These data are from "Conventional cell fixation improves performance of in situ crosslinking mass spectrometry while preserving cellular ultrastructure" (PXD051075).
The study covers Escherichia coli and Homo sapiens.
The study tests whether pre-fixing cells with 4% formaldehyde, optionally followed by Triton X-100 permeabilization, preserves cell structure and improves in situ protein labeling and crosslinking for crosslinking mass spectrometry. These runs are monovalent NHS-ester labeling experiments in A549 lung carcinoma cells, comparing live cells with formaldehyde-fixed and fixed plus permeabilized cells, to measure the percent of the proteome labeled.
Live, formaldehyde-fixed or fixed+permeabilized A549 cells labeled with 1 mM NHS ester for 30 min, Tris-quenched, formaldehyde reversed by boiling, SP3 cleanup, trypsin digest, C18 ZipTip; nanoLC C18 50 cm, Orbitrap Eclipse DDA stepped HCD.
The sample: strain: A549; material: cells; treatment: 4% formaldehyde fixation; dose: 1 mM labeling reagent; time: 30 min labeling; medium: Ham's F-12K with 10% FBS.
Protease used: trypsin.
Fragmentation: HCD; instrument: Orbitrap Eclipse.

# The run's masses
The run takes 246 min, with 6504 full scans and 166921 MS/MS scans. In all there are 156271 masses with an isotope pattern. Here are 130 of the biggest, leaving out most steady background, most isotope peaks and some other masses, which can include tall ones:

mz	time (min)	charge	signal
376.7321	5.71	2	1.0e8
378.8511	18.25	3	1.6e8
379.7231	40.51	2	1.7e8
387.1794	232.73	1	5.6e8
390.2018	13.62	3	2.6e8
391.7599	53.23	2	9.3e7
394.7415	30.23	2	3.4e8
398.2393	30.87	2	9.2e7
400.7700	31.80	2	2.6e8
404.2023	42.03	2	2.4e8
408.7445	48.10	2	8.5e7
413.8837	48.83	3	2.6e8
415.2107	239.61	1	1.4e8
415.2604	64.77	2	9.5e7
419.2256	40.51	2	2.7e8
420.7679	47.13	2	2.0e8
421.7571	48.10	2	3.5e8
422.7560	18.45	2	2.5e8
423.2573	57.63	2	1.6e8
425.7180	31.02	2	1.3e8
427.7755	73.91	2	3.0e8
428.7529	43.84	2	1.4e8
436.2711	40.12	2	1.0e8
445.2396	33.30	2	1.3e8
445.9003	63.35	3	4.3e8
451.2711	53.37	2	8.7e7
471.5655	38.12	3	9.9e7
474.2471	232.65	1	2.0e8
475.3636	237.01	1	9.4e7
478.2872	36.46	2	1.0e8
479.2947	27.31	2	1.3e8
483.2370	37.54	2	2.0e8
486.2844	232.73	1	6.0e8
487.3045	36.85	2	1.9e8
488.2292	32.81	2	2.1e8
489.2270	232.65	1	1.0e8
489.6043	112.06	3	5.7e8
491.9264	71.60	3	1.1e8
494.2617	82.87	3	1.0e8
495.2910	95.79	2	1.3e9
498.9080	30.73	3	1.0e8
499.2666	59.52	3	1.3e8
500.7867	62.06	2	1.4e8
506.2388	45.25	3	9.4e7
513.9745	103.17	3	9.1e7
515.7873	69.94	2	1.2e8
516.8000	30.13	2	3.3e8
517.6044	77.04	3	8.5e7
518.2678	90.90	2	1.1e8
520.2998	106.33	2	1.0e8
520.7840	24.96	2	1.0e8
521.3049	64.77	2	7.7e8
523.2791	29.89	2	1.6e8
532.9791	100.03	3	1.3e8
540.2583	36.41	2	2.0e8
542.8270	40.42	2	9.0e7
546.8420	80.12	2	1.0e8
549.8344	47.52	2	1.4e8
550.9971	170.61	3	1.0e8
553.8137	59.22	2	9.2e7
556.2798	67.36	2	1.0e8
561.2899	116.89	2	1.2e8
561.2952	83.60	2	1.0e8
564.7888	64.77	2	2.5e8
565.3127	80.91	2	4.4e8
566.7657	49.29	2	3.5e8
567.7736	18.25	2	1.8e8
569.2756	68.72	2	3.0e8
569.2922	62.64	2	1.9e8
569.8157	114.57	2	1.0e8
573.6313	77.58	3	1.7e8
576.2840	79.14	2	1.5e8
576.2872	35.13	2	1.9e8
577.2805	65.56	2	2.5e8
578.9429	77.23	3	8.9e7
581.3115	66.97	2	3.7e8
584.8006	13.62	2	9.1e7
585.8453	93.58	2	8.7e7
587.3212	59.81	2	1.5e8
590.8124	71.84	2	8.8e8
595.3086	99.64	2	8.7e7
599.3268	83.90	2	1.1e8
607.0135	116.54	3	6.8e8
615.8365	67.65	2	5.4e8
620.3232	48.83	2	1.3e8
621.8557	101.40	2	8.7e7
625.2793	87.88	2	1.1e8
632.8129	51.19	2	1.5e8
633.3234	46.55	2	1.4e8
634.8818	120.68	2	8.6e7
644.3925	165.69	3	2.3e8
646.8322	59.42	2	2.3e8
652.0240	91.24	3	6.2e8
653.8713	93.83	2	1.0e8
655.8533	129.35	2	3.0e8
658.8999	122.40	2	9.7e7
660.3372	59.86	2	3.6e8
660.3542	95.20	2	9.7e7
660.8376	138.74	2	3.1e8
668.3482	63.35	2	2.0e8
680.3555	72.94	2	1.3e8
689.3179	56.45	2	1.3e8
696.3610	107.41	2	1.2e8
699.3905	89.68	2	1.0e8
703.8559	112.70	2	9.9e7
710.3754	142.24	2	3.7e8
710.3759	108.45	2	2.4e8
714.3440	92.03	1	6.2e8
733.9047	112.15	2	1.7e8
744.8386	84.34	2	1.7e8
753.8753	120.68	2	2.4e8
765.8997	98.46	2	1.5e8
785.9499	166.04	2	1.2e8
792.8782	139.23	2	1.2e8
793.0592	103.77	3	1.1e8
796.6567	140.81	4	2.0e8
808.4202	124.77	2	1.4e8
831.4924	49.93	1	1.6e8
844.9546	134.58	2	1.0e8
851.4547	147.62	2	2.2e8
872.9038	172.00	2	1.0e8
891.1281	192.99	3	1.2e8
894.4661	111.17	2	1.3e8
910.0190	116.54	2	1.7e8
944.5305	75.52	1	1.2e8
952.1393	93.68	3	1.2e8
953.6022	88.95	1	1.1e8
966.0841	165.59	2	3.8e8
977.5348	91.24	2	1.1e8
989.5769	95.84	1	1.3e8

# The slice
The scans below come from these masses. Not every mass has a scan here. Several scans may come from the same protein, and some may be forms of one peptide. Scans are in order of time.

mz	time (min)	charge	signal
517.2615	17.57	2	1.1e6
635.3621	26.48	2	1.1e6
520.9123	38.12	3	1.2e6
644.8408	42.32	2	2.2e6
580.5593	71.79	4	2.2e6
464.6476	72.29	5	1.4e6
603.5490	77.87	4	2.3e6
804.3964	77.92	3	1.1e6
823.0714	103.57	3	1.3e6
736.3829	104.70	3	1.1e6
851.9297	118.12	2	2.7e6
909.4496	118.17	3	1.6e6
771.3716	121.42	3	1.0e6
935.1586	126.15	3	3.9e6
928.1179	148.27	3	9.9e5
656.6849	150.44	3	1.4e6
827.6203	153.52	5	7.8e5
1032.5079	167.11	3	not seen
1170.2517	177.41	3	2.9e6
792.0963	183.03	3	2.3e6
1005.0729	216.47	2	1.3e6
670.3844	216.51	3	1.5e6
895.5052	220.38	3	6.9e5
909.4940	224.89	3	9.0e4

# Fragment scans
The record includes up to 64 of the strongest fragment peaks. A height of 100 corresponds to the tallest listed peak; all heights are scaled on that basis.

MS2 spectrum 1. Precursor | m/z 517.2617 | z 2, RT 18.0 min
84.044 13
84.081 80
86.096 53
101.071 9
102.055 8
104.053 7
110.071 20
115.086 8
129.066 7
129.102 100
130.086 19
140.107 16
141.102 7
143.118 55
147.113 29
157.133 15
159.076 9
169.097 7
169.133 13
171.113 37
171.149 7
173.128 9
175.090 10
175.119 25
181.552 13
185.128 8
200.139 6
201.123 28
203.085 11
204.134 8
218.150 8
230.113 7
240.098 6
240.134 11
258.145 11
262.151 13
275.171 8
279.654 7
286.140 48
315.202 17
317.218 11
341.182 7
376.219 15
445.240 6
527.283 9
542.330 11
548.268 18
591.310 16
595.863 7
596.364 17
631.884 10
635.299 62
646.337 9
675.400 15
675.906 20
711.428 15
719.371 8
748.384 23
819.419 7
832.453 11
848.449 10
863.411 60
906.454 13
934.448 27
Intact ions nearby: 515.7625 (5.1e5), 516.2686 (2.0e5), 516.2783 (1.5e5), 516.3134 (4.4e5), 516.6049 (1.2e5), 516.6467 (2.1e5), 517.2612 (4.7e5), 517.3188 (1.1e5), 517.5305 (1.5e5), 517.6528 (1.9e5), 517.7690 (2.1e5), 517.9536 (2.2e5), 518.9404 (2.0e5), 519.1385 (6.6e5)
Ion assignments:
ion	m/z
y1-H2O	129.102
Imm-K-NH3	84.081
y6	635.299
y8	863.411
a2	143.118
Imm-L/I	86.096
b3	286.140
b2	171.113
y1	147.113
y9	934.448
y7	748.384
y1-NH3	130.086
y5	548.268
y3	376.219
Imm-Q-NH3	84.044
a3	258.145
Imm-Q	101.071
y2	275.171
Possible sequences:
1. VADISGDTQK 99%
Protein: Staphylococcal nuclease domain-containing protein 1 (SND1, Q7KZF4)

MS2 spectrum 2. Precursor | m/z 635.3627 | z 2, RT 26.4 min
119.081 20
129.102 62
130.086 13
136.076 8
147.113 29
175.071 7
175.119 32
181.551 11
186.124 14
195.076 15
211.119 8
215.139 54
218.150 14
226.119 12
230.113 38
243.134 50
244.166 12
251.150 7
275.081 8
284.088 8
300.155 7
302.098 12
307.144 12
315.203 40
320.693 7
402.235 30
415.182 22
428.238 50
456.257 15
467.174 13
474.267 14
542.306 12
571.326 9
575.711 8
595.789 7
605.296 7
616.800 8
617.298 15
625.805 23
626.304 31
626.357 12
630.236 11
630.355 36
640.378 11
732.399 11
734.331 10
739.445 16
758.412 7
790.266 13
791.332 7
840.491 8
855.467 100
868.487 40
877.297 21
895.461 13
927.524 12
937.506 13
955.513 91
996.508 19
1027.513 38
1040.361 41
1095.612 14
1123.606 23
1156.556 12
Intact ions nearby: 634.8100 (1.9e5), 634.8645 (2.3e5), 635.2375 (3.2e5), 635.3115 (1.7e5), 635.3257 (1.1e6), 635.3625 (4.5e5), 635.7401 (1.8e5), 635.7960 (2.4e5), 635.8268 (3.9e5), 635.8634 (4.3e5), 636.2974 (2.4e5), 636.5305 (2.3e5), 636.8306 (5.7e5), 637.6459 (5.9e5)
Ion assignments:
ion	m/z
b8	955.513
y1-H2O	129.102
y3	315.203
b7	868.487
y4	402.235
y1	147.113
b10	1123.606
b6	739.445
b4	456.257
y2	218.150
a10	1095.612
b8-H2O	937.506
y1-NH3	130.086
p-H2O++	626.357
a8	927.524
b5	640.378
a7	840.491
b2-NH3	211.119
b5++	320.693
Possible sequences:
1. ARVEK[Propionyl]VESPAK 90%
Protein: Staphylococcal nuclease domain-containing protein 1 (SND1, Q7KZF4)

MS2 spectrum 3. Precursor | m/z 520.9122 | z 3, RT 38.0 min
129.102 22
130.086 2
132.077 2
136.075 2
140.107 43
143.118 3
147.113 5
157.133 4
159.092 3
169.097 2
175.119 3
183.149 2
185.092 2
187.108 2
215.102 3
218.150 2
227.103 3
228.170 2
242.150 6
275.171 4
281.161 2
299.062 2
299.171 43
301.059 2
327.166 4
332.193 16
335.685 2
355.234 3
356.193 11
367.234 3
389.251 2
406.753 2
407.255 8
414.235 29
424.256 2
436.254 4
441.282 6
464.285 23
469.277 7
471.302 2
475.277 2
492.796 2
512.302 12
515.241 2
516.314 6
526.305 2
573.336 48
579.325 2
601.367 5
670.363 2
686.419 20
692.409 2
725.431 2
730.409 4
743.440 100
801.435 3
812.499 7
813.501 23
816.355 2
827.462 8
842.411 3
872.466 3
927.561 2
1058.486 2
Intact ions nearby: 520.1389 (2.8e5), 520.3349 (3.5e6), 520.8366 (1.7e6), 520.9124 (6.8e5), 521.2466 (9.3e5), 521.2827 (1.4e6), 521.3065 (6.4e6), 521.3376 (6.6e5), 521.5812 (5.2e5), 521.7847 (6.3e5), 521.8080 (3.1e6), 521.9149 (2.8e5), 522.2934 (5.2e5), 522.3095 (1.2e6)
Ion assignments:
ion	m/z
Imm-W	159.092
y8	842.411
y1	175.119
y10	1058.486
y3	389.251
y6++	335.685
y4	526.305
b2-NH3	169.097
p-NH3+++	515.241
y6	670.363
Possible sequences:
1. KGMWSEGN[Deamidated]GSHTIR 75%
Protein: Staphylococcal nuclease domain-containing protein 1 (SND1, Q7KZF4), if the peptide is right

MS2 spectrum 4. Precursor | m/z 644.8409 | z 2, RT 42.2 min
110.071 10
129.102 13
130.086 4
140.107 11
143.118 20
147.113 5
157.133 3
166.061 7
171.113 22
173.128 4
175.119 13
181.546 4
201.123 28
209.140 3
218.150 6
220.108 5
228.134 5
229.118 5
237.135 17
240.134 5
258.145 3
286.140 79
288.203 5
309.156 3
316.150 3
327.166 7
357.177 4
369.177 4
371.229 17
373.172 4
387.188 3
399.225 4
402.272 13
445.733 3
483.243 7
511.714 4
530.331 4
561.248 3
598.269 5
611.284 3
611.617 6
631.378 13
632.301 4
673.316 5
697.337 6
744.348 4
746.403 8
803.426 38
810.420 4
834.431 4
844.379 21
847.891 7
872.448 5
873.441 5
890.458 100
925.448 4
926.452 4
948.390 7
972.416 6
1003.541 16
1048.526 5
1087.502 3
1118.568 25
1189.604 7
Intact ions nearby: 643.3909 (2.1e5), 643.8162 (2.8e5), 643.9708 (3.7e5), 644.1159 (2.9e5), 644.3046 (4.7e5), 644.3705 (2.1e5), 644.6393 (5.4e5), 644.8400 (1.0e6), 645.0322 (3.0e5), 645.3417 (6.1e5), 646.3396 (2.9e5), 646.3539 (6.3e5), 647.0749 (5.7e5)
Compared with scan 1, the neutral mass is about 255.16 Da heavier. Shared peaks include that scan's b2, b3 and y1. Shifted by that mass: scan 1's y2 to 530.331 (y4 here), y3 to 631.378 (y5 here), y5 to 803.426 (y7 here), y6 to 890.458 (y8 here), y7 to 1003.541 (y9 here).
Ion assignments:
ion	m/z
y8	890.458
b3	286.140
y7	803.426
y2-NH3	201.123
y10	1118.568
b2	171.113
a2	143.118
a4	371.229
y9	1003.541
y1-H2O	129.102
y5	631.378
y3	402.272
y6	746.403
y11	1189.604
y2	218.150
y1	147.113
int DI	229.118
y8-H2O	872.448
int DISG	373.172
b4	399.225
y1-NH3	130.086
y4	530.331
int DIS	316.150
a3	258.145
y8++	445.733
int ADIS	387.188
Possible sequences:
1. VADISGDTQK[Propionyl]AK 90%
Protein: Staphylococcal nuclease domain-containing protein 1 (SND1, Q7KZF4)

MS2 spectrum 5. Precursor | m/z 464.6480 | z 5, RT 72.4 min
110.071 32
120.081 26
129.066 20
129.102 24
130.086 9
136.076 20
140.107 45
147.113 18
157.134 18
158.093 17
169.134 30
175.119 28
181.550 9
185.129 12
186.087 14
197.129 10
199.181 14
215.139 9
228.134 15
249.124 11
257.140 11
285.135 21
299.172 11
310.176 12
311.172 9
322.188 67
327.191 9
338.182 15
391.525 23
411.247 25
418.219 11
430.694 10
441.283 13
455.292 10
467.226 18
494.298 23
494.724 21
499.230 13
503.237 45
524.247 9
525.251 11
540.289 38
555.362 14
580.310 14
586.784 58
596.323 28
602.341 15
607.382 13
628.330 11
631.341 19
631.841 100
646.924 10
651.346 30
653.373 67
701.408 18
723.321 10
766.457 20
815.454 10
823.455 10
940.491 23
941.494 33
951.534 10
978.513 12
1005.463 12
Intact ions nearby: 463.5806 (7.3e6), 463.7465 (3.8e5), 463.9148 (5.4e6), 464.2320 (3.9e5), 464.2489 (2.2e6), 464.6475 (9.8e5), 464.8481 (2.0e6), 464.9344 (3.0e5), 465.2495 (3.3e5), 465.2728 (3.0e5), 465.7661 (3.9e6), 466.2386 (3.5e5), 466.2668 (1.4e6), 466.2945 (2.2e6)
Ion assignments:
ion	m/z
y5	653.373
b9++	586.784
y4	540.289
Imm-H	110.071
y1	175.119
Imm-F	120.081
y3	411.247
b9+++	391.525
b8++	494.724
b2	285.135
y6	766.457
y1-NH3	158.093
b4	499.230
int NAI	299.172
a2	257.140
b6	723.321
b7++	430.694
y8	951.534
int PVN	311.172
y5++	327.191
Possible sequences:
1. HFVDSHHQK[Propionyl]PVNAIIEHVR 90%
Protein: Staphylococcal nuclease domain-containing protein 1 (SND1, Q7KZF4)

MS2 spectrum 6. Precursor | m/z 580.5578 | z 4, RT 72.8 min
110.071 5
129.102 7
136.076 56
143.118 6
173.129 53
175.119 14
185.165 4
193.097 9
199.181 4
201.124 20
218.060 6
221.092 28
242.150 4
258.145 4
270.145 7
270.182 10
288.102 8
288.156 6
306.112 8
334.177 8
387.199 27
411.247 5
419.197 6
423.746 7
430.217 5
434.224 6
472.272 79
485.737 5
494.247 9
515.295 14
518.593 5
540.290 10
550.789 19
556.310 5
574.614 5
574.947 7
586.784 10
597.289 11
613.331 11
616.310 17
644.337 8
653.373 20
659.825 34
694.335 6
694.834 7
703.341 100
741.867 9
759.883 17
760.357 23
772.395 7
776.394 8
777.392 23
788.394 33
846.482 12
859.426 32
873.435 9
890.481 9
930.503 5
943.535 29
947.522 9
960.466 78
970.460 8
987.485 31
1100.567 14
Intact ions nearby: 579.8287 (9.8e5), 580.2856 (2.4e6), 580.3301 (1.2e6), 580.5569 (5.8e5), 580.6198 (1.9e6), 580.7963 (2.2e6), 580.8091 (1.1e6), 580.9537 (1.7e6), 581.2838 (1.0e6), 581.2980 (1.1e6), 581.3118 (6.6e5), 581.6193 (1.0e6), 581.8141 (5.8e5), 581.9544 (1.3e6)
Ion assignments:
ion	m/z
b13++	777.392
y5	653.373
y1	175.119
b9++	586.784
y4	540.290
b12++	741.867
Imm-H	110.071
y3	411.247
b13+++	518.593
Possible sequences:
1. HFVDSHHQK[Propionyl]PVNAIIEHVR 30%
Protein: Staphylococcal nuclease domain-containing protein 1 (SND1, Q7KZF4), if the peptide is right

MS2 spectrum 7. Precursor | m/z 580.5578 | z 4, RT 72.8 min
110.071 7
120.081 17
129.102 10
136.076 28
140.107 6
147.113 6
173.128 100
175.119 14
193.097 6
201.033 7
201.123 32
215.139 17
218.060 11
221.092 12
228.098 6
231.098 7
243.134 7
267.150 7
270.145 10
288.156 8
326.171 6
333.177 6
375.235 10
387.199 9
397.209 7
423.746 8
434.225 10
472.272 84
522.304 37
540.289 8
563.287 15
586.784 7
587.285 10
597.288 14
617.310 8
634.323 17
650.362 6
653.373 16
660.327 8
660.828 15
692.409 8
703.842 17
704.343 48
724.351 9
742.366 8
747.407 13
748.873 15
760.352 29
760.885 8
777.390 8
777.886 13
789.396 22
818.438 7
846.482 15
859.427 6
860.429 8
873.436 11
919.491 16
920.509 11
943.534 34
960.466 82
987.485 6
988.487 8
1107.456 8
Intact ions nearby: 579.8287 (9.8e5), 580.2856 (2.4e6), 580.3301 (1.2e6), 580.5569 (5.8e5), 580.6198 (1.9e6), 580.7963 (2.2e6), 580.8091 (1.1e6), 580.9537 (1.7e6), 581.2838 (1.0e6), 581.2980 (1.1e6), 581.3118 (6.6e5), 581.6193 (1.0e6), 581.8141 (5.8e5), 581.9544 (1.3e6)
Ion assignments:
ion	m/z
Imm-F	120.081
y5	653.373
y1	175.119
b13++ M+1	777.886
b9++ M+1	587.285
y4	540.289
b13++	777.390
b9++	586.784
Imm-H	110.071
Possible sequences:
1. HFVDSHHQK[Propionyl]PVNAIIEHVR 30%
Protein: Staphylococcal nuclease domain-containing protein 1 (SND1, Q7KZF4), if the peptide is right

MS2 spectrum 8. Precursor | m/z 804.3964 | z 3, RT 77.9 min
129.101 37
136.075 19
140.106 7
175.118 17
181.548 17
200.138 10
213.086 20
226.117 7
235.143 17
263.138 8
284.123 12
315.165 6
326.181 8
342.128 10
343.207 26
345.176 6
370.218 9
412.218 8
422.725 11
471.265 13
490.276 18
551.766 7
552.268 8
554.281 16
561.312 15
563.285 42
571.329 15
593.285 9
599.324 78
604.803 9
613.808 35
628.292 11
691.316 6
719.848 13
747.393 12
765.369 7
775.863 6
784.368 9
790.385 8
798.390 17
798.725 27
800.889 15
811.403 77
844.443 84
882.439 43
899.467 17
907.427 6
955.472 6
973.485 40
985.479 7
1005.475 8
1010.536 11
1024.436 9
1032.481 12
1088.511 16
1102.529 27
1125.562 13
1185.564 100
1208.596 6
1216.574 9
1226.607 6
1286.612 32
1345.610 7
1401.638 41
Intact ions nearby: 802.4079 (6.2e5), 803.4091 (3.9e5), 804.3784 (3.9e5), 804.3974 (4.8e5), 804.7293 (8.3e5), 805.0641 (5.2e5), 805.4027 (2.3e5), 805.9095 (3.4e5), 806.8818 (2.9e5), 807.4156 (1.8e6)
Ion assignments:
ion	m/z
y10	1185.564
y7	844.443
b6	599.324
b8	811.403
b9	882.439
b11++	563.285
y12	1401.638
y8	973.485
b12++	613.808
y11	1286.612
p-NH3+++	798.725
y3	343.207
int PD	213.086
y4	490.276
y1	175.118
p-H2O+++	798.390
y9	1088.511
b11-H2O++	554.281
y5	561.312
y14++	800.889
a6	571.329
b5	471.265
b11	1125.562
b14++	719.848
int PDA	284.123
y6	747.393
int PDAKDT	628.292
b10	1010.536
y7++	422.725
int AK	200.138
int PDE	342.128
y10++	593.285
b4	370.218
b15++	784.368
b12-H2O++	604.803
int PDAK	412.218
y3-NH3	326.181
int QP	226.117
y13++	765.369
int KDT	345.176
b12	1226.607
int DAK	315.165
y8-H2O	955.472
b12-H2O	1208.596
Possible sequences:
1. RAAATQPDAKDTPDEPWAFPAR 99%
Protein: Staphylococcal nuclease domain-containing protein 1 (SND1, Q7KZF4)

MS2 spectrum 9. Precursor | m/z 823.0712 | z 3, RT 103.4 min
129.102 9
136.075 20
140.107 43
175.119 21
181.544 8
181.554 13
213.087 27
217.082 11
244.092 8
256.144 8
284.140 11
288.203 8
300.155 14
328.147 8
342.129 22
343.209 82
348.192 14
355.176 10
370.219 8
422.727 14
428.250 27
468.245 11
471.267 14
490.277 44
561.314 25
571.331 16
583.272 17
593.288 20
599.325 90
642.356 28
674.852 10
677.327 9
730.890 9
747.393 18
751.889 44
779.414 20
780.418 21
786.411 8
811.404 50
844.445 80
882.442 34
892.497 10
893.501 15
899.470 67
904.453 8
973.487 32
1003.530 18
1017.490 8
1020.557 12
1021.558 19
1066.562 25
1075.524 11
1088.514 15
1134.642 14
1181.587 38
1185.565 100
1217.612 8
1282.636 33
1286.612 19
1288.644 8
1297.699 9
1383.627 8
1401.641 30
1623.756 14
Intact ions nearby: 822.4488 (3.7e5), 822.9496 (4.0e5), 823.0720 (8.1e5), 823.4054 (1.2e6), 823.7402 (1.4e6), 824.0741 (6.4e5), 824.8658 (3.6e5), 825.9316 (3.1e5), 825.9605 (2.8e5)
Compared with scan 8, the neutral mass is about 56.02 Da heavier. Shared peaks include that scan's y7, y7++, y8, y9, y10, y10++, y11 and y12. Shifted by that mass: that scan's b10 to 1066.562, b11 to 1181.587, b12 to 1282.636.
Ion assignments:
ion	m/z
y10	1185.565
b6	599.325
y3	343.209
y7	844.445
b8	811.404
y4	490.277
b11	1181.587
b9	882.442
b12	1282.636
y8	973.487
y12	1401.641
int PD	213.087
y5	561.314
b10	1066.562
int PDE	342.129
y1	175.119
y10++	593.288
y11	1286.612
y6	747.393
int PDAK[Propionyl]D	583.272
a6	571.331
y9	1088.514
y7++	422.727
int K[Propionyl]D	300.155
b5	471.267
b15	1623.756
int PW	284.140
int PDAK[Propionyl]	468.245
int DT	217.082
int PWA	355.176
int PW-CO	256.144
b4	370.219
y12-H2O	1383.627
Possible sequences:
1. RAAATQPDAK[Propionyl]DTPDEPWAFPAR 90%
Protein: Staphylococcal nuclease domain-containing protein 1 (SND1, Q7KZF4)

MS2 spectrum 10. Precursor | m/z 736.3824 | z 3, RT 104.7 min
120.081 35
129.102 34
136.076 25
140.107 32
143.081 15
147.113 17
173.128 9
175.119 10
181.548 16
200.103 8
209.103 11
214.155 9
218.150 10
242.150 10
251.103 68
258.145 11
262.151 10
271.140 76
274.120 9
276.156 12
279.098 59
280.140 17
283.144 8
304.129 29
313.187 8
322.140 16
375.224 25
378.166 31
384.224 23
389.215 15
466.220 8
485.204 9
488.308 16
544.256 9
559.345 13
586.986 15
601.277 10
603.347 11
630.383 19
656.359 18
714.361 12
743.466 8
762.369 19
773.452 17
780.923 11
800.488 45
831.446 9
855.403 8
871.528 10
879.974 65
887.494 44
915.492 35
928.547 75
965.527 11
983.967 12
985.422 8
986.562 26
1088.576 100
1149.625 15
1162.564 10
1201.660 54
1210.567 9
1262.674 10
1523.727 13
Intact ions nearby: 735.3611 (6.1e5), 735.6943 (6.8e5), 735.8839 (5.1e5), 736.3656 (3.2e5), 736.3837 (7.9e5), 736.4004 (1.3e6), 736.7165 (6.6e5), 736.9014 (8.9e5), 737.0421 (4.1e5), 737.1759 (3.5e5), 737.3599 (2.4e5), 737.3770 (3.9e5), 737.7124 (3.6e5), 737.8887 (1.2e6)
Ion assignments:
ion	m/z
a2	251.103
y15++	879.974
b2	279.098
y16++	915.492
Imm-F	120.081
y1-H2O	129.102
b3	378.166
Imm-Y	136.076
y1	147.113
y13++	780.923
y2	218.150
y10	1262.674
y14++	831.446
Possible sequences:
1. DYVAPTANLDQKDK[Propionyl]QFVAK 20%
2. DYVAPTANLDQK[Propionyl]DKQFVAK 15%
Protein: Staphylococcal nuclease domain-containing protein 1 (SND1, Q7KZF4), if the peptide is right

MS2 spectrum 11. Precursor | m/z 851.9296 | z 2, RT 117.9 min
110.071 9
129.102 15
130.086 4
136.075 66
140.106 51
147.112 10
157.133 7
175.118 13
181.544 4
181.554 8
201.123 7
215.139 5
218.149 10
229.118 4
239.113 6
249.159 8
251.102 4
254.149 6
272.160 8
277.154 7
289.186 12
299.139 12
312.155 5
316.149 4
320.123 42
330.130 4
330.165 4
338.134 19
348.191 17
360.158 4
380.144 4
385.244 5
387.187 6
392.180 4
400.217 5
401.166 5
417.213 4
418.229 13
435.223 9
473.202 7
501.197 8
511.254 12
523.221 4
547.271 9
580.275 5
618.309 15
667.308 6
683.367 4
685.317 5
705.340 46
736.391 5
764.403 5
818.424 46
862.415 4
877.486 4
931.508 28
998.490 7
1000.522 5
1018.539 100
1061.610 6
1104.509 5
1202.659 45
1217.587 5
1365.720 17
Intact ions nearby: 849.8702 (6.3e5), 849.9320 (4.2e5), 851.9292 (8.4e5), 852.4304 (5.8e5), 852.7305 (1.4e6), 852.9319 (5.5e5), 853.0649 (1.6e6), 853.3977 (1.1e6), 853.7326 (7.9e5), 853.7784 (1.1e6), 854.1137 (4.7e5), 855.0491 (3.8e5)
Ion assignments:
ion	m/z
y10	1018.539
Imm-Y	136.075
y7	705.340
y8	818.424
y11	1202.659
b3-H2O	320.123
y9	931.508
b3	338.134
int YK[Propionyl]	348.191
y12	1365.720
y6	618.309
y1-H2O	129.102
y4	418.229
int YYK[Propionyl]	511.254
y3	289.186
y2	218.149
y1	147.112
int YK[Propionyl]S	435.223
y5	547.271
y3-NH3	272.160
b4	501.197
y2-NH3	201.123
a4	473.202
b5-H2O	667.308
int K[Propionyl]SL	385.244
y10-H2O	1000.522
b5	685.317
int AEEA	401.166
y4-H2O	400.217
int AEE	330.130
int YK[Propionyl]S-H2O	417.213
y1-NH3	130.086
y12++	683.367
int SY	251.102
Possible sequences:
1. SSYYK[Propionyl]SLLSAEEAAK 90%
Protein: Staphylococcal nuclease domain-containing protein 1 (SND1, Q7KZF4)

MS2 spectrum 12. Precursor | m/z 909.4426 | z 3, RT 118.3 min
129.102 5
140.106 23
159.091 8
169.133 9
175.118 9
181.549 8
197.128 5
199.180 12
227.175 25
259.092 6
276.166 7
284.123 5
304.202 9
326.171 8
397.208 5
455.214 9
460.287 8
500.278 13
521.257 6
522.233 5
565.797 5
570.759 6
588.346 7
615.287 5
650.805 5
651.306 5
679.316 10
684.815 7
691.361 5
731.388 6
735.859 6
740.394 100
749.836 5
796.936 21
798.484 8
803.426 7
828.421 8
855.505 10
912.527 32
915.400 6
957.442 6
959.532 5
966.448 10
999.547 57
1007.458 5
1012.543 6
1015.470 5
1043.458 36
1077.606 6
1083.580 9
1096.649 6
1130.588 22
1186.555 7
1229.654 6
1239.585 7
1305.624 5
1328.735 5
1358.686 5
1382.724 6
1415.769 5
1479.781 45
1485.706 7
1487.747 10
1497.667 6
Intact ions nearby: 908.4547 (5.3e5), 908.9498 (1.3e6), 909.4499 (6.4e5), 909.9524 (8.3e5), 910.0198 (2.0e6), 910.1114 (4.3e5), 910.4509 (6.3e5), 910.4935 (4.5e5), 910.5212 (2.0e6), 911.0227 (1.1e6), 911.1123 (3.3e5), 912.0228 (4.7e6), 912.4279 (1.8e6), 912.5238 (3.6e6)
Ion assignments:
ion	m/z
y8	999.547
b8	1043.458
y9	1130.588
y8++	500.278
y12	1487.747
y1	175.118
int PVEE	455.214
int PVE	326.171
Imm-W	159.091
b11++	684.815
b10	1239.585
y6	803.426
b9++	570.759
y10	1229.654
b7	915.400
b12	1497.667
y12-NH3++	735.859
y9++	565.797
b8++	522.233
y21-NH3++	1305.624
a8	1015.470
Possible sequences:
1. VWAHYEEQPVEEVMPVLEEKER 90%
Protein: Staphylococcal nuclease domain-containing protein 1 (SND1, Q7KZF4)

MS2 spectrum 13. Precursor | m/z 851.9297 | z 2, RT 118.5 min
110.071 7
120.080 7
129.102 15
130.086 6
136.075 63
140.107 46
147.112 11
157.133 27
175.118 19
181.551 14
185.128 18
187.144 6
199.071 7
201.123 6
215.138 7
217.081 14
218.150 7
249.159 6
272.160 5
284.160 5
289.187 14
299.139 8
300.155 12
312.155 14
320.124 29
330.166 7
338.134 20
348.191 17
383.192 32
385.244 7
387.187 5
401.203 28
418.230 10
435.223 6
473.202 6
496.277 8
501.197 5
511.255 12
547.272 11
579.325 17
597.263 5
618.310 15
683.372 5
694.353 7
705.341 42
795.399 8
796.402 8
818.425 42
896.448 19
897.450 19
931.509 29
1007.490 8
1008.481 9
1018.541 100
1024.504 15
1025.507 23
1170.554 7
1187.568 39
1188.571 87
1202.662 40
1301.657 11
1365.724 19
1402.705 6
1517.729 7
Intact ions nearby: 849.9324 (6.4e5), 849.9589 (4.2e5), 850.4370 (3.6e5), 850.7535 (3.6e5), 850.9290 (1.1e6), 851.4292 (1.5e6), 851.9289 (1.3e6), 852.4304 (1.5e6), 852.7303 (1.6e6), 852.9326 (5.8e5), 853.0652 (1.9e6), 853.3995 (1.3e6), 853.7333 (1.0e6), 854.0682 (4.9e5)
The same precursor as scan 11. Recurring here: scan 11's y6, y7, y8, y9, y10, y11, y12 and y12++.
Ion assignments:
ion	m/z
y10	1018.541
Imm-Y	136.075
y8	818.425
y7	705.341
y11	1202.662
b3-H2O	320.124
y9	931.509
y4-NH3	401.203
b3	338.134
y12	1365.724
int YK[Propionyl]	348.191
y1-H2O	129.102
y6	618.310
y3	289.187
int YYK[Propionyl]	511.255
y5	547.272
y1	147.112
y4	418.230
y2	218.150
int K[Propionyl]SL	385.244
y2-NH3	201.123
int YK[Propionyl]S	435.223
y1-NH3	130.086
a4	473.202
y3-NH3	272.160
b4	501.197
y12++	683.372
Possible sequences:
1. SSYYK[Propionyl]SLLSAEEAAK 90%
Protein: Staphylococcal nuclease domain-containing protein 1 (SND1, Q7KZF4)

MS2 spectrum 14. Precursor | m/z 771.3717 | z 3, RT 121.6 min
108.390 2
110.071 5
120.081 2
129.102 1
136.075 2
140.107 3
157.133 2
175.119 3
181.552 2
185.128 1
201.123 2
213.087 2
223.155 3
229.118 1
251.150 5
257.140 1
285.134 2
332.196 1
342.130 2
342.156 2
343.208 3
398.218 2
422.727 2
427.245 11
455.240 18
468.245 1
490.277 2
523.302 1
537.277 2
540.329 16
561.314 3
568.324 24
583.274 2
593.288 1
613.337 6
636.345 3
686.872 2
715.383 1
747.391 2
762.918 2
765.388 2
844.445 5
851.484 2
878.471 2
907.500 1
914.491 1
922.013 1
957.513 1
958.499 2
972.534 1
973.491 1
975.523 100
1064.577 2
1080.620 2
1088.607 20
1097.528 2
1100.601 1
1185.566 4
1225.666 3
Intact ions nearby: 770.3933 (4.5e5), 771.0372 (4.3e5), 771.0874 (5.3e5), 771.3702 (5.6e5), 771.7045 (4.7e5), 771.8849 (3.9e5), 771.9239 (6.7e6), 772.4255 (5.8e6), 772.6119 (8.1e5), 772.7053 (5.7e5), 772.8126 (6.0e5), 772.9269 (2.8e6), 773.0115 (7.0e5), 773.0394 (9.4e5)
Ion assignments:
ion	m/z
y7	844.445
y10	1185.566
y1	175.119
y3	343.208
y5	561.314
y4	490.277
Imm-F	120.081
y6	747.391
y7++	422.727
y8	973.491
y10++	593.288
Possible sequences:
1. AAATQPDAK[Propionyl]DTPDEPWAFPAR isolated at M+1 40%
Protein: Staphylococcal nuclease domain-containing protein 1 (SND1, Q7KZF4), if the peptide is right

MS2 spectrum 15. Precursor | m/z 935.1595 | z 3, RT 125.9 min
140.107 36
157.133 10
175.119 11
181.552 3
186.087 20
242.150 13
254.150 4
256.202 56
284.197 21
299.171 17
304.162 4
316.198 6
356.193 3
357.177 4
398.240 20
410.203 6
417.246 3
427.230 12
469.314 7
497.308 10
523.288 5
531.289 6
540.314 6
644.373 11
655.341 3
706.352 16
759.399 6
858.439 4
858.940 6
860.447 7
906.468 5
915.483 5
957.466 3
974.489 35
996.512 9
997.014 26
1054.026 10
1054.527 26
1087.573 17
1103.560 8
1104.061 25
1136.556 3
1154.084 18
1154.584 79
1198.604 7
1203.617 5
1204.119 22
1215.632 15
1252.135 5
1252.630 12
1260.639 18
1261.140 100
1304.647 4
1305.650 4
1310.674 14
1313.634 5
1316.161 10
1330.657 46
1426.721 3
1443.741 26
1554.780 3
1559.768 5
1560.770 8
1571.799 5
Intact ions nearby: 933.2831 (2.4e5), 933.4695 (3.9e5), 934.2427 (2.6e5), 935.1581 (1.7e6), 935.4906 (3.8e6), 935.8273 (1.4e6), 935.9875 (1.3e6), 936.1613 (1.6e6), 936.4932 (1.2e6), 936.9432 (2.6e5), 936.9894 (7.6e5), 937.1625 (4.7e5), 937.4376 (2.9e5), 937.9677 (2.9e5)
Ion assignments:
ion	m/z
a2	256.202
b2	284.197
b3	398.240
y21++	1154.084
y23++	1260.639
y6	706.352
y23-NH3++ M+1	1252.630
y1	175.119
a1	157.133
b4	497.308
y19++	1054.026
y18++	996.512
y20++	1103.560
y15 M+1	1560.770
a4	469.314
y16++ M+1	858.940
y15	1559.768
y23-NH3++	1252.135
y22++	1203.617
y8	906.468
y16++	858.439
y12 M+1	1305.650
int SPAT	357.177
y2	304.162
y12	1304.647
y10	1136.556
Possible sequences:
1. K[Propionyl]VNVTVDYIRPASPATETVPAFSER 90%
Protein: Staphylococcal nuclease domain-containing protein 1 (SND1, Q7KZF4)

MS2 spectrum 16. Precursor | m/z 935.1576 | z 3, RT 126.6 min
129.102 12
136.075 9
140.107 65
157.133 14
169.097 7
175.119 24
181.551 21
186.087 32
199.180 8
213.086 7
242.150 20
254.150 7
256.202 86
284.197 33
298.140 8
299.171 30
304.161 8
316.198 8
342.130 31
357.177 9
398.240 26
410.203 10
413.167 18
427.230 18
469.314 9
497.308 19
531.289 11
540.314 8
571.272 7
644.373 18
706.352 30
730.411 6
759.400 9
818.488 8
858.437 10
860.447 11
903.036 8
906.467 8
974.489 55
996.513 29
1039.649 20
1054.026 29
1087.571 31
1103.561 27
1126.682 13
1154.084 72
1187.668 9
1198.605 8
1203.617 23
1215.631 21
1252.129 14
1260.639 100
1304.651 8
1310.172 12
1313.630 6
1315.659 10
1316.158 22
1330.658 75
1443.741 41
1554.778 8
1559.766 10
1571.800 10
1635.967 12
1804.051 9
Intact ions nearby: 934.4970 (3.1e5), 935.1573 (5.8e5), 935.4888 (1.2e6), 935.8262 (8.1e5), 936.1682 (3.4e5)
The same precursor as scan 15. The peaks in common include scan 15's y15, y16++, y18++, y19++, y20++, y21++, y22++ and y23++.
Ion assignments:
ion	m/z
y23++	1260.639
a2	256.202
y21++	1154.084
b2	284.197
y6	706.352
y19++	1054.026
y18++	996.513
y20++	1103.561
b3	398.240
y1	175.119
y22++	1203.617
b4	497.308
y23-NH3++	1252.129
a1	157.133
y24++	1310.172
y16++	858.437
y15	1559.766
a4	469.314
int SPAT	357.177
Imm-Y	136.075
y8	906.467
y2	304.161
y12	1304.651
int PA	169.097
Possible sequences:
1. K[Propionyl]VNVTVDYIRPASPATETVPAFSER 90%
Protein: Staphylococcal nuclease domain-containing protein 1 (SND1, Q7KZF4)

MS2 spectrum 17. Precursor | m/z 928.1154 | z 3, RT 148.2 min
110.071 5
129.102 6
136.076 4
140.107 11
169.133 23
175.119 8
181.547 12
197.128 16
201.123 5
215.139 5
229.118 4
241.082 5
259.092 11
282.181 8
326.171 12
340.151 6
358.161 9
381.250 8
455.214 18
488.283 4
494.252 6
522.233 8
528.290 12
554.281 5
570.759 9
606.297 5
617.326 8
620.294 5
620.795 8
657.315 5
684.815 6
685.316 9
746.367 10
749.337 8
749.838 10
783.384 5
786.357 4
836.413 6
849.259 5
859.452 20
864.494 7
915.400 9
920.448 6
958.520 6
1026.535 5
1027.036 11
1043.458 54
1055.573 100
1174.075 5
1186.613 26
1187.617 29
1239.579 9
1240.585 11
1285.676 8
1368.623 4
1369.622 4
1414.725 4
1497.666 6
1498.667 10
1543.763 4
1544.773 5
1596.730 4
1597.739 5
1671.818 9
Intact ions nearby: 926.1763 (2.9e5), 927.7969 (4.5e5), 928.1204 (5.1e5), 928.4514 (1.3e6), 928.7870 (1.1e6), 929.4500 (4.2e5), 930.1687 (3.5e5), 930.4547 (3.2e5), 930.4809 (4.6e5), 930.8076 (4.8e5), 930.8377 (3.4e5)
Against scan 12, this peptide measures about 56.02 Da heavier. Shared peaks include that scan's b7, b8, b8++, b9++, b10, b11++, b12 and y1. Shifted by that mass, divided by the ion's charge: scan 12's y6 to 859.452, y8 to 1055.573, y8++ to 528.290, y9 to 1186.613, y10 to 1285.676.
Ion assignments:
ion	m/z
y8	1055.573
b8	1043.458
y9 M+1	1187.617
y9	1186.613
int PV-CO	169.133
y6	859.452
int PVEE	455.214
int PV	197.128
int PVE	326.171
y8++	528.290
y20-NH3++	1240.585
int EE	259.092
b12 M+1	1498.667
y5	746.367
b12++ M+1	749.838
b11++ M+1	685.316
b9++	570.759
int VEE	358.161
b7	915.400
b10	1239.579
b8++	522.233
y1	175.119
y4	617.326
y10	1285.676
b12++	749.337
y7	958.520
b12	1497.666
b11++	684.815
int VEE-H2O	340.151
b4	494.252
int VE-CO	201.123
int PVEEV	554.281
b13 M+1	1597.739
y12 M+1	1544.773
Imm-H	110.071
b5	657.315
int EE-H2O	241.082
b10++	620.294
b13	1596.730
y11	1414.725
y3	488.283
b11 M+1	1369.622
b6	786.357
y12	1543.763
int VE	229.118
b11	1368.623
Imm-Y	136.076
Possible sequences:
1. VWAHYEEQPVEEVMPVLEEK[Propionyl]ER 90%
Protein: Staphylococcal nuclease domain-containing protein 1 (SND1, Q7KZF4)

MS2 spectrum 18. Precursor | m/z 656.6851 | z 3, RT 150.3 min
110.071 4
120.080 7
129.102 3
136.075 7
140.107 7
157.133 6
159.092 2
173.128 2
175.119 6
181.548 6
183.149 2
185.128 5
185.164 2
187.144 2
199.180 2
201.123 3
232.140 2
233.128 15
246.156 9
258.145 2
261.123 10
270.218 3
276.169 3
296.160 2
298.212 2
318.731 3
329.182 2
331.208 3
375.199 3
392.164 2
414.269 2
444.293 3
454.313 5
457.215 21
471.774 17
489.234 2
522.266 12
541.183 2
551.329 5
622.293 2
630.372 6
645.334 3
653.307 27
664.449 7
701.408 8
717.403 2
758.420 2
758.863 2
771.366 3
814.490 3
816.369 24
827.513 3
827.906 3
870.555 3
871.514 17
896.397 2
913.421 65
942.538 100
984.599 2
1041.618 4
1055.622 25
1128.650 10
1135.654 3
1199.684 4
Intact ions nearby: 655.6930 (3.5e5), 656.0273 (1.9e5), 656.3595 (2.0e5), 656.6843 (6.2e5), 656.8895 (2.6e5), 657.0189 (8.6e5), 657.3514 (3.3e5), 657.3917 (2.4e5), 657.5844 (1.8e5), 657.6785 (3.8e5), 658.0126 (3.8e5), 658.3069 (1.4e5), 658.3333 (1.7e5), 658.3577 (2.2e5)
Ion assignments:
ion	m/z
b7	942.538
y7	913.421
y5	653.307
b8	1055.622
y6	816.369
y7++	457.215
b7++	471.774
int PY-CO	233.128
y4	522.266
int PY	261.123
y2	246.156
Imm-Y	136.075
Imm-F	120.080
b5	664.449
y1	175.119
a1	157.133
b3	454.313
b6	827.513
a2	270.218
y3	375.199
b9-NH3	1135.654
int PLYD	489.234
int PYM	392.164
y7-NH3	896.397
b2	298.212
Possible sequences:
1. K[Propionyl]LRPLYDIPYMFEAR 75%
2. [Propionyl]-KLRPLYDIPYMFEAR 15%
Protein: Staphylococcal nuclease domain-containing protein 1 (SND1, Q7KZF4)

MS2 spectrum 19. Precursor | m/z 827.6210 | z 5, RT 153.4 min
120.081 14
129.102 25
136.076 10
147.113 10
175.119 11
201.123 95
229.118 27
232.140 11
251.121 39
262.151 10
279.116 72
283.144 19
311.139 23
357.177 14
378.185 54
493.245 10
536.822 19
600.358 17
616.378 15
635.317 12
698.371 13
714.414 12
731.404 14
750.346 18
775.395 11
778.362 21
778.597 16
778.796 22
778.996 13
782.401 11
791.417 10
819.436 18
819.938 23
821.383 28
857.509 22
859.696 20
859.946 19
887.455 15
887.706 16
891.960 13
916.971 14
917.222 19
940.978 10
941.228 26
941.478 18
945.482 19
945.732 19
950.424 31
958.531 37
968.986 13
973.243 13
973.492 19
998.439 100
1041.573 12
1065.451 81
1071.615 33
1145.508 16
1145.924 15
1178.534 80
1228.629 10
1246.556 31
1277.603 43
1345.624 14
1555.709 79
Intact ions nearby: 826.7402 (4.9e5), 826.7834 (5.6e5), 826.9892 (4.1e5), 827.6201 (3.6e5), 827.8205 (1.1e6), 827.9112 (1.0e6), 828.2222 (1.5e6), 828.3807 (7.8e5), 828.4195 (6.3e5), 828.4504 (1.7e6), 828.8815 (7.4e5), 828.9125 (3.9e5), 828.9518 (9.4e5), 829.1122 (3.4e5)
Ion assignments:
ion	m/z
a2	201.123
b2	229.118
y1-H2O	129.102
y9	857.509
y11++	536.822
b3	357.177
Imm-F	120.081
y24++	1228.629
y1	147.113
Possible sequences:
1. DIQNTQC[Carbamidomethyl]LLNVEHLSAGC[Carbamidomethyl]PHVTLQFADSKGDVGLGLVK 60%
Protein: Staphylococcal nuclease domain-containing protein 1 (SND1, Q7KZF4), if the peptide is right

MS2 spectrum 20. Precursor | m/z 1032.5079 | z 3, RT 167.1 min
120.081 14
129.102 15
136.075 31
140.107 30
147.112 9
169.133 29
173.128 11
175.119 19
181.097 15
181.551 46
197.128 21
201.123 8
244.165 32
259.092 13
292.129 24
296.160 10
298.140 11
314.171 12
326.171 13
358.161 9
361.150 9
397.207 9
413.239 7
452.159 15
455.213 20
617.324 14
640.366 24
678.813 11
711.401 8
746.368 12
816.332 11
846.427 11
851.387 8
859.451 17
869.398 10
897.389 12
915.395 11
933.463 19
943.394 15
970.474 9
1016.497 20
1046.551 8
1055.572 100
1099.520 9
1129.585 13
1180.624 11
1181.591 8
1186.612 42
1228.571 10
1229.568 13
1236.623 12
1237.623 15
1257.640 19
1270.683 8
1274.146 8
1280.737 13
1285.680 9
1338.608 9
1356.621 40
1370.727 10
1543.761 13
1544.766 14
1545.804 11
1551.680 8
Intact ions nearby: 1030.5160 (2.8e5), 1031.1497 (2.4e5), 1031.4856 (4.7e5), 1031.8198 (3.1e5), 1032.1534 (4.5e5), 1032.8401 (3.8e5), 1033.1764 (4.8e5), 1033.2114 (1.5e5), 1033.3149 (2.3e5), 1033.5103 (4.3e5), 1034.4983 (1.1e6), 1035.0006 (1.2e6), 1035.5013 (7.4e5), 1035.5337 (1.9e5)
Relative to scan 17, the neutral mass is about 313.18 Da heavier. The peaks in common include scan 17's y1, y4, y5, y6, y8, y9, y10 and y12. Moved by the same mass, divided by the ion's charge: scan 17's b5 to 970.474 (b7 here), b6 to 1099.520 (b8 here), b7 to 1228.571 (b9 here), b8 to 1356.621 (b10 here), b8++ to 678.813 (b10++ here).
Ion assignments:
ion	m/z
y8	1055.572
y9	1186.612
b10	1356.621
Imm-Y	136.075
int PVEE	455.213
y1	175.119
y6	859.451
y4	617.324
y12 M+1	1544.766
int PVE	326.171
b9 M+1	1229.568
y12	1543.761
y5	746.368
b2	314.171
b10++	678.813
b9	1228.571
b2-H2O	296.160
b10-H2O	1338.608
int VEE	358.161
b7	970.474
b8	1099.520
y10	1285.680
b3	413.239
Possible sequences:
1. EK[Propionyl]VWAHYEEQPVEEVMPVLEEK[Propionyl]ER 90%
Protein: Staphylococcal nuclease domain-containing protein 1 (SND1, Q7KZF4)

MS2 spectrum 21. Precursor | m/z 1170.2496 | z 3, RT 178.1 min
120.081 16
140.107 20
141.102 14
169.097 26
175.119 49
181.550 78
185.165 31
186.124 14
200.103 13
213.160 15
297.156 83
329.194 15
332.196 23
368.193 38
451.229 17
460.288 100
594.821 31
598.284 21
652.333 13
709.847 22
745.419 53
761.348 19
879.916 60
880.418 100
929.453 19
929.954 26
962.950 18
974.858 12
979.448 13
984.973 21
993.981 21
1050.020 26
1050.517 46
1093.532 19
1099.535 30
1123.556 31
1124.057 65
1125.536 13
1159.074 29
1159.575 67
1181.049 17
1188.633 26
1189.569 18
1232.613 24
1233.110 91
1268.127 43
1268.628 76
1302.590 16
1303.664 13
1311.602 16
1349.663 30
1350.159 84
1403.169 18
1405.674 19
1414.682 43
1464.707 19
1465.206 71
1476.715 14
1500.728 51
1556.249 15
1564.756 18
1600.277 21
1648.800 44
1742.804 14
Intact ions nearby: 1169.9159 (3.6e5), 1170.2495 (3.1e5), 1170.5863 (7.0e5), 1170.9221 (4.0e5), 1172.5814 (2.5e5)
Ion assignments:
ion	m/z
y4	460.288
y16++ M+1	880.418
y22++	1233.110
y24++	1350.159
int PAQ	297.156
y23++	1268.628
y26++	1465.206
y21++	1159.575
y20++	1124.057
y16++	879.916
y7	745.419
y27++	1500.728
y1	175.119
y19++	1050.517
y30++	1648.800
y25++	1414.682
int PAQA	368.193
a2	185.165
y11++	594.821
y30+++	1099.535
y17++ M+1	929.954
int PA	169.097
y11	1188.633
int AFI	332.196
y13++	709.847
y18-H2O++	984.973
y29++	1600.277
y18++	993.981
int PAQATE	598.284
y17++	929.453
y25-H2O++	1405.674
y28++	1564.756
Imm-F	120.081
int ART	329.194
y28-NH3++	1556.249
b2	213.160
int PA-CO	141.102
y12	1303.664
y12++	652.333
int AQ	200.103
Possible sequences:
1. VLPAQATEYAFAFIQ[Deamidated]VPQDDDARTDAVDSVVR 80%
2. VLPAQATEYAFAFIQVPQ[Deamidated]DDDARTDAVDSVVR 10%
Protein: Staphylococcal nuclease domain-containing protein 1 (SND1, Q7KZF4)

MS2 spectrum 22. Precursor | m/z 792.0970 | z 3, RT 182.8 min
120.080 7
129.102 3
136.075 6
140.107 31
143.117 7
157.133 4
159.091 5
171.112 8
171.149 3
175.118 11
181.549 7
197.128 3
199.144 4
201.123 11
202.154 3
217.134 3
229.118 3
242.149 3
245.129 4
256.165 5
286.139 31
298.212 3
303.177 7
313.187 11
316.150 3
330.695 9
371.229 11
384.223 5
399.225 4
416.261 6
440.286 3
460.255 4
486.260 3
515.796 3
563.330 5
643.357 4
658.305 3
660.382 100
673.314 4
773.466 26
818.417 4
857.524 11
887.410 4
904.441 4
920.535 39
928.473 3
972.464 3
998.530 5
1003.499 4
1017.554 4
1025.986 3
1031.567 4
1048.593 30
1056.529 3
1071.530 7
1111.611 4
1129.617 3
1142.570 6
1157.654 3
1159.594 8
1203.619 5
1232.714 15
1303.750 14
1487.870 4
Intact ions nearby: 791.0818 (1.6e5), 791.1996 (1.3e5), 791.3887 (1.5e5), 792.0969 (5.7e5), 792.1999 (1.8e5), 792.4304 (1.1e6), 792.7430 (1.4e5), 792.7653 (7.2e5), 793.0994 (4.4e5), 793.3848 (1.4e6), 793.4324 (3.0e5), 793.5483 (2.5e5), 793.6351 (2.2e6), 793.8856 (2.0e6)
Against scan 4, this peptide measures about 1085.60 Da heavier. Shared peaks include that scan's b2, b3 and b4. Moved by the same mass: scan 4's y1 to 1232.714 (y9 here), y2 to 1303.750 (y10 here), y3 to 1487.870 (y11 here).
Ion assignments:
ion	m/z
y5	660.382
y7	920.535
b3	286.139
y8	1048.593
y6	773.466
y9	1232.714
y10	1303.750
a4	371.229
int QK[Propionyl]	313.187
int IS	201.123
y1	175.118
y5++	330.695
b2	171.112
Imm-F	120.080
y2	303.177
a2	143.117
b10	1071.530
y3	416.261
b11	1142.570
int K[Propionyl]A	256.165
int QK[Propionyl]A	384.223
y4	563.330
y8-NH3	1031.567
y11	1487.870
b4	399.225
int PF	245.129
b9	887.410
y5-NH3	643.357
int K[Propionyl]QF	460.255
b7	658.305
int LQ	242.149
int K[Propionyl]AK[Propionyl]	440.286
int PF-CO	217.134
b5	486.260
int DI	229.118
int DIS	316.150
Possible sequences:
1. VADISGDTQK[Propionyl]AK[Propionyl]QFLPFLQR 90%
Protein: Staphylococcal nuclease domain-containing protein 1 (SND1, Q7KZF4)

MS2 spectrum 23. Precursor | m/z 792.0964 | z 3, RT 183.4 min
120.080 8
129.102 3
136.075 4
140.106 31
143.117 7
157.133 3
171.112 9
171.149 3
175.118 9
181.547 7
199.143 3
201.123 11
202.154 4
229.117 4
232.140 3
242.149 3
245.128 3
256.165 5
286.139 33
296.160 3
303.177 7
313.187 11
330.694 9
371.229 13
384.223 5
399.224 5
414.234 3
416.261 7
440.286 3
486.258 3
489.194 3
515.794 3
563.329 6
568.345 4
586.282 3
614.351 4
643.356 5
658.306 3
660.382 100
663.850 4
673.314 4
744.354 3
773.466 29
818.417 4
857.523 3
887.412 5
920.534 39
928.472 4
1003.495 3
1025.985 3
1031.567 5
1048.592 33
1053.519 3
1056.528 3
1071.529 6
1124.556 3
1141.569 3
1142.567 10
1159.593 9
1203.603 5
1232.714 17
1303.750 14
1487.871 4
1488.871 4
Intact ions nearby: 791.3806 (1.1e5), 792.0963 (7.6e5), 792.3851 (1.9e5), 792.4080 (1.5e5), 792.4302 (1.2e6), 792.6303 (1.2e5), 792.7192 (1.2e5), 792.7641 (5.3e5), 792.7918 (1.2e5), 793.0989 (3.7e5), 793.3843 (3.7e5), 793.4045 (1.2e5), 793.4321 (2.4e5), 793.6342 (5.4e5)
The same precursor as scan 22. The peaks in common include that scan's y5, y5++, y6, y7, y8, y9, y10 and y11.
Ion assignments:
ion	m/z
y5	660.382
y7	920.534
y8	1048.592
b3	286.139
y6	773.466
y9	1232.714
y10	1303.750
a4	371.229
int QK[Propionyl]	313.187
int IS	201.123
b11	1142.567
b2	171.112
y1	175.118
y5++	330.694
Imm-F	120.080
a2	143.117
y3	416.261
y2	303.177
b10	1071.529
y4	563.329
y8-NH3	1031.567
b4	399.224
int K[Propionyl]A	256.165
int QK[Propionyl]A	384.223
y5-NH3	643.356
b9	887.412
int QK[Propionyl]AK[Propionyl]	568.345
y11 M+1	1488.871
y11	1487.871
b12++	663.850
int DI	229.117
int PF	245.128
b7	658.306
b11-H2O	1124.556
int TQK[Propionyl]	414.234
b5	486.258
int K[Propionyl]AK[Propionyl]	440.286
b10-H2O	1053.519
int LQ	242.149
Possible sequences:
1. VADISGDTQK[Propionyl]AK[Propionyl]QFLPFLQR 90%
Protein: Staphylococcal nuclease domain-containing protein 1 (SND1, Q7KZF4)

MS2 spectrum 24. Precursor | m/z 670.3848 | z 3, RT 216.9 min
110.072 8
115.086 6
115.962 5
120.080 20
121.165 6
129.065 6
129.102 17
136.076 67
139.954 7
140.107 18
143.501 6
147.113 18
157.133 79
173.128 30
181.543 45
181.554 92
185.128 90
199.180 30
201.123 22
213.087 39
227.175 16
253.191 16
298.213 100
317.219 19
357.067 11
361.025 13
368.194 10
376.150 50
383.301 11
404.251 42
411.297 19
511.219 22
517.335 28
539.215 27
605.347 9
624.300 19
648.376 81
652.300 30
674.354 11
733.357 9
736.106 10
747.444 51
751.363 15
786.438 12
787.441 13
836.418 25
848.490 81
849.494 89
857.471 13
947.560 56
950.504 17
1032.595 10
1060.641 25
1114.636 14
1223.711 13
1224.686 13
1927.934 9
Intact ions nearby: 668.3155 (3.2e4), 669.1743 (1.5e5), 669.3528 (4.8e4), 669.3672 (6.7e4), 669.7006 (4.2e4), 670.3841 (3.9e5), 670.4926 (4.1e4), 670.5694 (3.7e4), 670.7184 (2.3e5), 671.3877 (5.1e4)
Ion assignments:
ion	m/z
b3	298.213
b2	185.128
y8	848.490
y6	648.376
a2	157.133
Imm-Y	136.076
y9	947.560
y7	747.444
int PDY	376.150
y4	404.251
int PD	213.087
int VT-CO	173.128
int LL-CO	199.180
int PDYYL	652.300
y5	517.335
int PDYY	539.215
y10	1060.641
int VT	201.123
b4	411.297
y3	317.219
y1	147.113
y1-H2O	129.102
int LL	227.175
int PDYYLV	751.363
y11	1223.711
b7	786.438
a4	383.301
Possible sequences:
1. ALLLPDYYLVTVMLSGIK 99%
Protein: Staphylococcal nuclease domain-containing protein 1 (SND1, Q7KZF4)

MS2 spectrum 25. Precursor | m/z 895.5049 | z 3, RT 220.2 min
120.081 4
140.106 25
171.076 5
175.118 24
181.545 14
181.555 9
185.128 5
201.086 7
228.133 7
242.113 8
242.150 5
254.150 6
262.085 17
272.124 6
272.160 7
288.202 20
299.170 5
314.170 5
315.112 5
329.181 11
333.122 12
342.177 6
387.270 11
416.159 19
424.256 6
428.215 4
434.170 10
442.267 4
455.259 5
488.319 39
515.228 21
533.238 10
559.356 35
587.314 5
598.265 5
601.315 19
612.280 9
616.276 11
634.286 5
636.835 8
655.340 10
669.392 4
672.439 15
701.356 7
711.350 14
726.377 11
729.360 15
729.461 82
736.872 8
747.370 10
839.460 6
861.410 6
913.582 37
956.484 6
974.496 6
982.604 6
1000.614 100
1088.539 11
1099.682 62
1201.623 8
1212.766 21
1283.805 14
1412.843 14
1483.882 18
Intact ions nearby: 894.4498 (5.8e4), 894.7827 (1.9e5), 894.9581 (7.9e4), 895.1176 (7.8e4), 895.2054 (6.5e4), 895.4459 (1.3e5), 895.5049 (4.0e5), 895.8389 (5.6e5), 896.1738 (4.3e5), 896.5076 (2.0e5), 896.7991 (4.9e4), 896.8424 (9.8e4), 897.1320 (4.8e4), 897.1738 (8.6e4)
Ion assignments:
ion	m/z
y9	1000.614
y7	729.461
y10	1099.682
y4	488.319
y8	913.582
y5	559.356
y1	175.118
b5-H2O	515.228
y11	1212.766
y2	288.202
b4-H2O	416.159
y14	1483.882
b2	262.085
y6	672.439
b7-H2O	729.360
y12	1283.805
y13	1412.843
b3	333.122
b6-H2O	616.276
b11	1088.539
y3	387.270
int SK[Propionyl]G	329.181
b5	533.238
b4	434.170
b7	747.370
b12	1201.623
int AE	201.086
int IN	228.133
int SK[Propionyl]	272.160
b9	861.410
b10	974.496
y9-H2O	982.604
int SK[Propionyl]-H2O	254.150
int GGIN	342.177
int AEA	272.124
b10-H2O	956.484
b6	634.286
int IAE	314.170
int NIA	299.170
int IA	185.128
int K[Propionyl]G	242.150
b3-H2O	315.112
int SK[Propionyl]GL	442.267
int NIAE	428.215
Possible sequences:
1. TC[Carbamidomethyl]ATVTIGGINIAEALVSK[Propionyl]GLATVIR 90%
Protein: Staphylococcal nuclease domain-containing protein 1 (SND1, Q7KZF4)

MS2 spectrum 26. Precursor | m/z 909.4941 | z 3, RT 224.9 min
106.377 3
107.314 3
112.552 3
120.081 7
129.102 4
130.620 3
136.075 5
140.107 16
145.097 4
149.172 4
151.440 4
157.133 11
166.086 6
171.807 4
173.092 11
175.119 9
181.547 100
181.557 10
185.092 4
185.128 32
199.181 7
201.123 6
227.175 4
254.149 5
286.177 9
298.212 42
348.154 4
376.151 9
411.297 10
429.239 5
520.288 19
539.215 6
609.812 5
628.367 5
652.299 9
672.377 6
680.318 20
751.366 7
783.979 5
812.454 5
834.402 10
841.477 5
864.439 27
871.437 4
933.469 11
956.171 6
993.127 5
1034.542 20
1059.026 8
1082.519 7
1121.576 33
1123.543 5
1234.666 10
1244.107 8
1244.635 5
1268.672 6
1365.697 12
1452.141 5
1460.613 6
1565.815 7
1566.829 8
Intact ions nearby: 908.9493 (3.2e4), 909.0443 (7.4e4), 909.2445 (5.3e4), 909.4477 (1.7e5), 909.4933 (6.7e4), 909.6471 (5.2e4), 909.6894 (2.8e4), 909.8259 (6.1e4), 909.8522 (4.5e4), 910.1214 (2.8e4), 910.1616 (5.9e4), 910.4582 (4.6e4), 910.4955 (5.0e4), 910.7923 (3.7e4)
Compared with scan 24, the neutral mass is about 717.33 Da heavier. The peaks in common include that scan's b2, b3 and b4. Moved by the same mass: scan 24's y1 to 864.439 (y6 here), y3 to 1034.542 (y8 here), y4 to 1121.576 (y9 here), y5 to 1234.666 (y10 here), y6 to 1365.697 (y11 here).
Ion assignments:
ion	m/z
b3	298.212
y9	1121.576
b2	185.128
y6	864.439
y8	1034.542
y5	680.318
y4	520.288
y11	1365.697
a2	157.133
y10	1234.666
b4	411.297
int PDY	376.151
int PDYYL	652.299
y1	175.119
y13 M+1	1566.829
y13	1565.815
Imm-F	120.081
int PDYYLV	751.366
int LL-CO	199.181
int PDYY	539.215
int VT	201.123
Imm-Y	136.075
int LL	227.175
Possible sequences:
1. ALLLPDYYLVTVMLSGIK[Propionyl]C[Carbamidomethyl]PTFR 90%
Protein: Staphylococcal nuclease domain-containing protein 1 (SND1, Q7KZF4)

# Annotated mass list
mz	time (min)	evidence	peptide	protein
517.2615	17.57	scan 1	VADISGDTQK	SND1
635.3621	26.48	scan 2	ARVEK[Propionyl]VESPAK	SND1
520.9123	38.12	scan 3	KGMWSEGN[Deamidated]GSHTIR (uncertain)	SND1, if the peptide is right
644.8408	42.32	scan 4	VADISGDTQK[Propionyl]AK	SND1
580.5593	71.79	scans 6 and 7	HFVDSHHQK[Propionyl]PVNAIIEHVR (only a guess)	SND1, if the peptide is right
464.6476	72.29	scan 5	HFVDSHHQK[Propionyl]PVNAIIEHVR	SND1
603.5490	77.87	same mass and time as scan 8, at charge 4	RAAATQPDAKDTPDEPWAFPAR	SND1
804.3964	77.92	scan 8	RAAATQPDAKDTPDEPWAFPAR	SND1
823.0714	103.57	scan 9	RAAATQPDAK[Propionyl]DTPDEPWAFPAR	SND1
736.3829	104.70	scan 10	DYVAPTANLDQKDK[Propionyl]QFVAK (only a guess)	SND1, if the peptide is right
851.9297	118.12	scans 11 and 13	SSYYK[Propionyl]SLLSAEEAAK	SND1
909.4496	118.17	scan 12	VWAHYEEQPVEEVMPVLEEKER	SND1
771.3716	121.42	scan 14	AAATQPDAK[Propionyl]DTPDEPWAFPAR isolated at M+1 (only a guess)	SND1, if the peptide is right
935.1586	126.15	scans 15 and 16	K[Propionyl]VNVTVDYIRPASPATETVPAFSER	SND1
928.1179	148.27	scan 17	VWAHYEEQPVEEVMPVLEEK[Propionyl]ER	SND1
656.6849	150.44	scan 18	K[Propionyl]LRPLYDIPYMFEAR (site uncertain)	SND1
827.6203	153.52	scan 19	DIQNTQC[Carbamidomethyl]LLNVEHLSAGC[Carbamidomethyl]PHVTLQFADSKGDVGLGLVK (uncertain)	SND1, if the peptide is right
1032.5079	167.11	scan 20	EK[Propionyl]VWAHYEEQPVEEVMPVLEEK[Propionyl]ER	SND1
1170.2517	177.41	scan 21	VLPAQATEYAFAFIQ[Deamidated]VPQDDDARTDAVDSVVR (site uncertain)	SND1
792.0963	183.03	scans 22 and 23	VADISGDTQK[Propionyl]AK[Propionyl]QFLPFLQR	SND1
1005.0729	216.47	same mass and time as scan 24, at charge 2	ALLLPDYYLVTVMLSGIK	SND1
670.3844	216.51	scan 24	ALLLPDYYLVTVMLSGIK	SND1
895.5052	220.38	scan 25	TC[Carbamidomethyl]ATVTIGGINIAEALVSK[Propionyl]GLATVIR	SND1
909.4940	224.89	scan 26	ALLLPDYYLVTVMLSGIK[Propionyl]C[Carbamidomethyl]PTFR	SND1

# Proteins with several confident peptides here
- Scans 1, 2, 4, 5, 8, 9, 11, 12, 13, 15, 16, 17, 18, 20, 21, 22, 23, 24, 25 and 26: 15 peptides of Staphylococcal nuclease domain-containing protein 1 (SND1, Q7KZF4). These scans cover residues 62-83, 185-203, 210-232, 389-403, 414-464, 504-523, 637-651, 655-678, 748-758 and 788-819 of its 910 residues. Scans 3, 6, 7, 10, 14 and 19 may belong here too.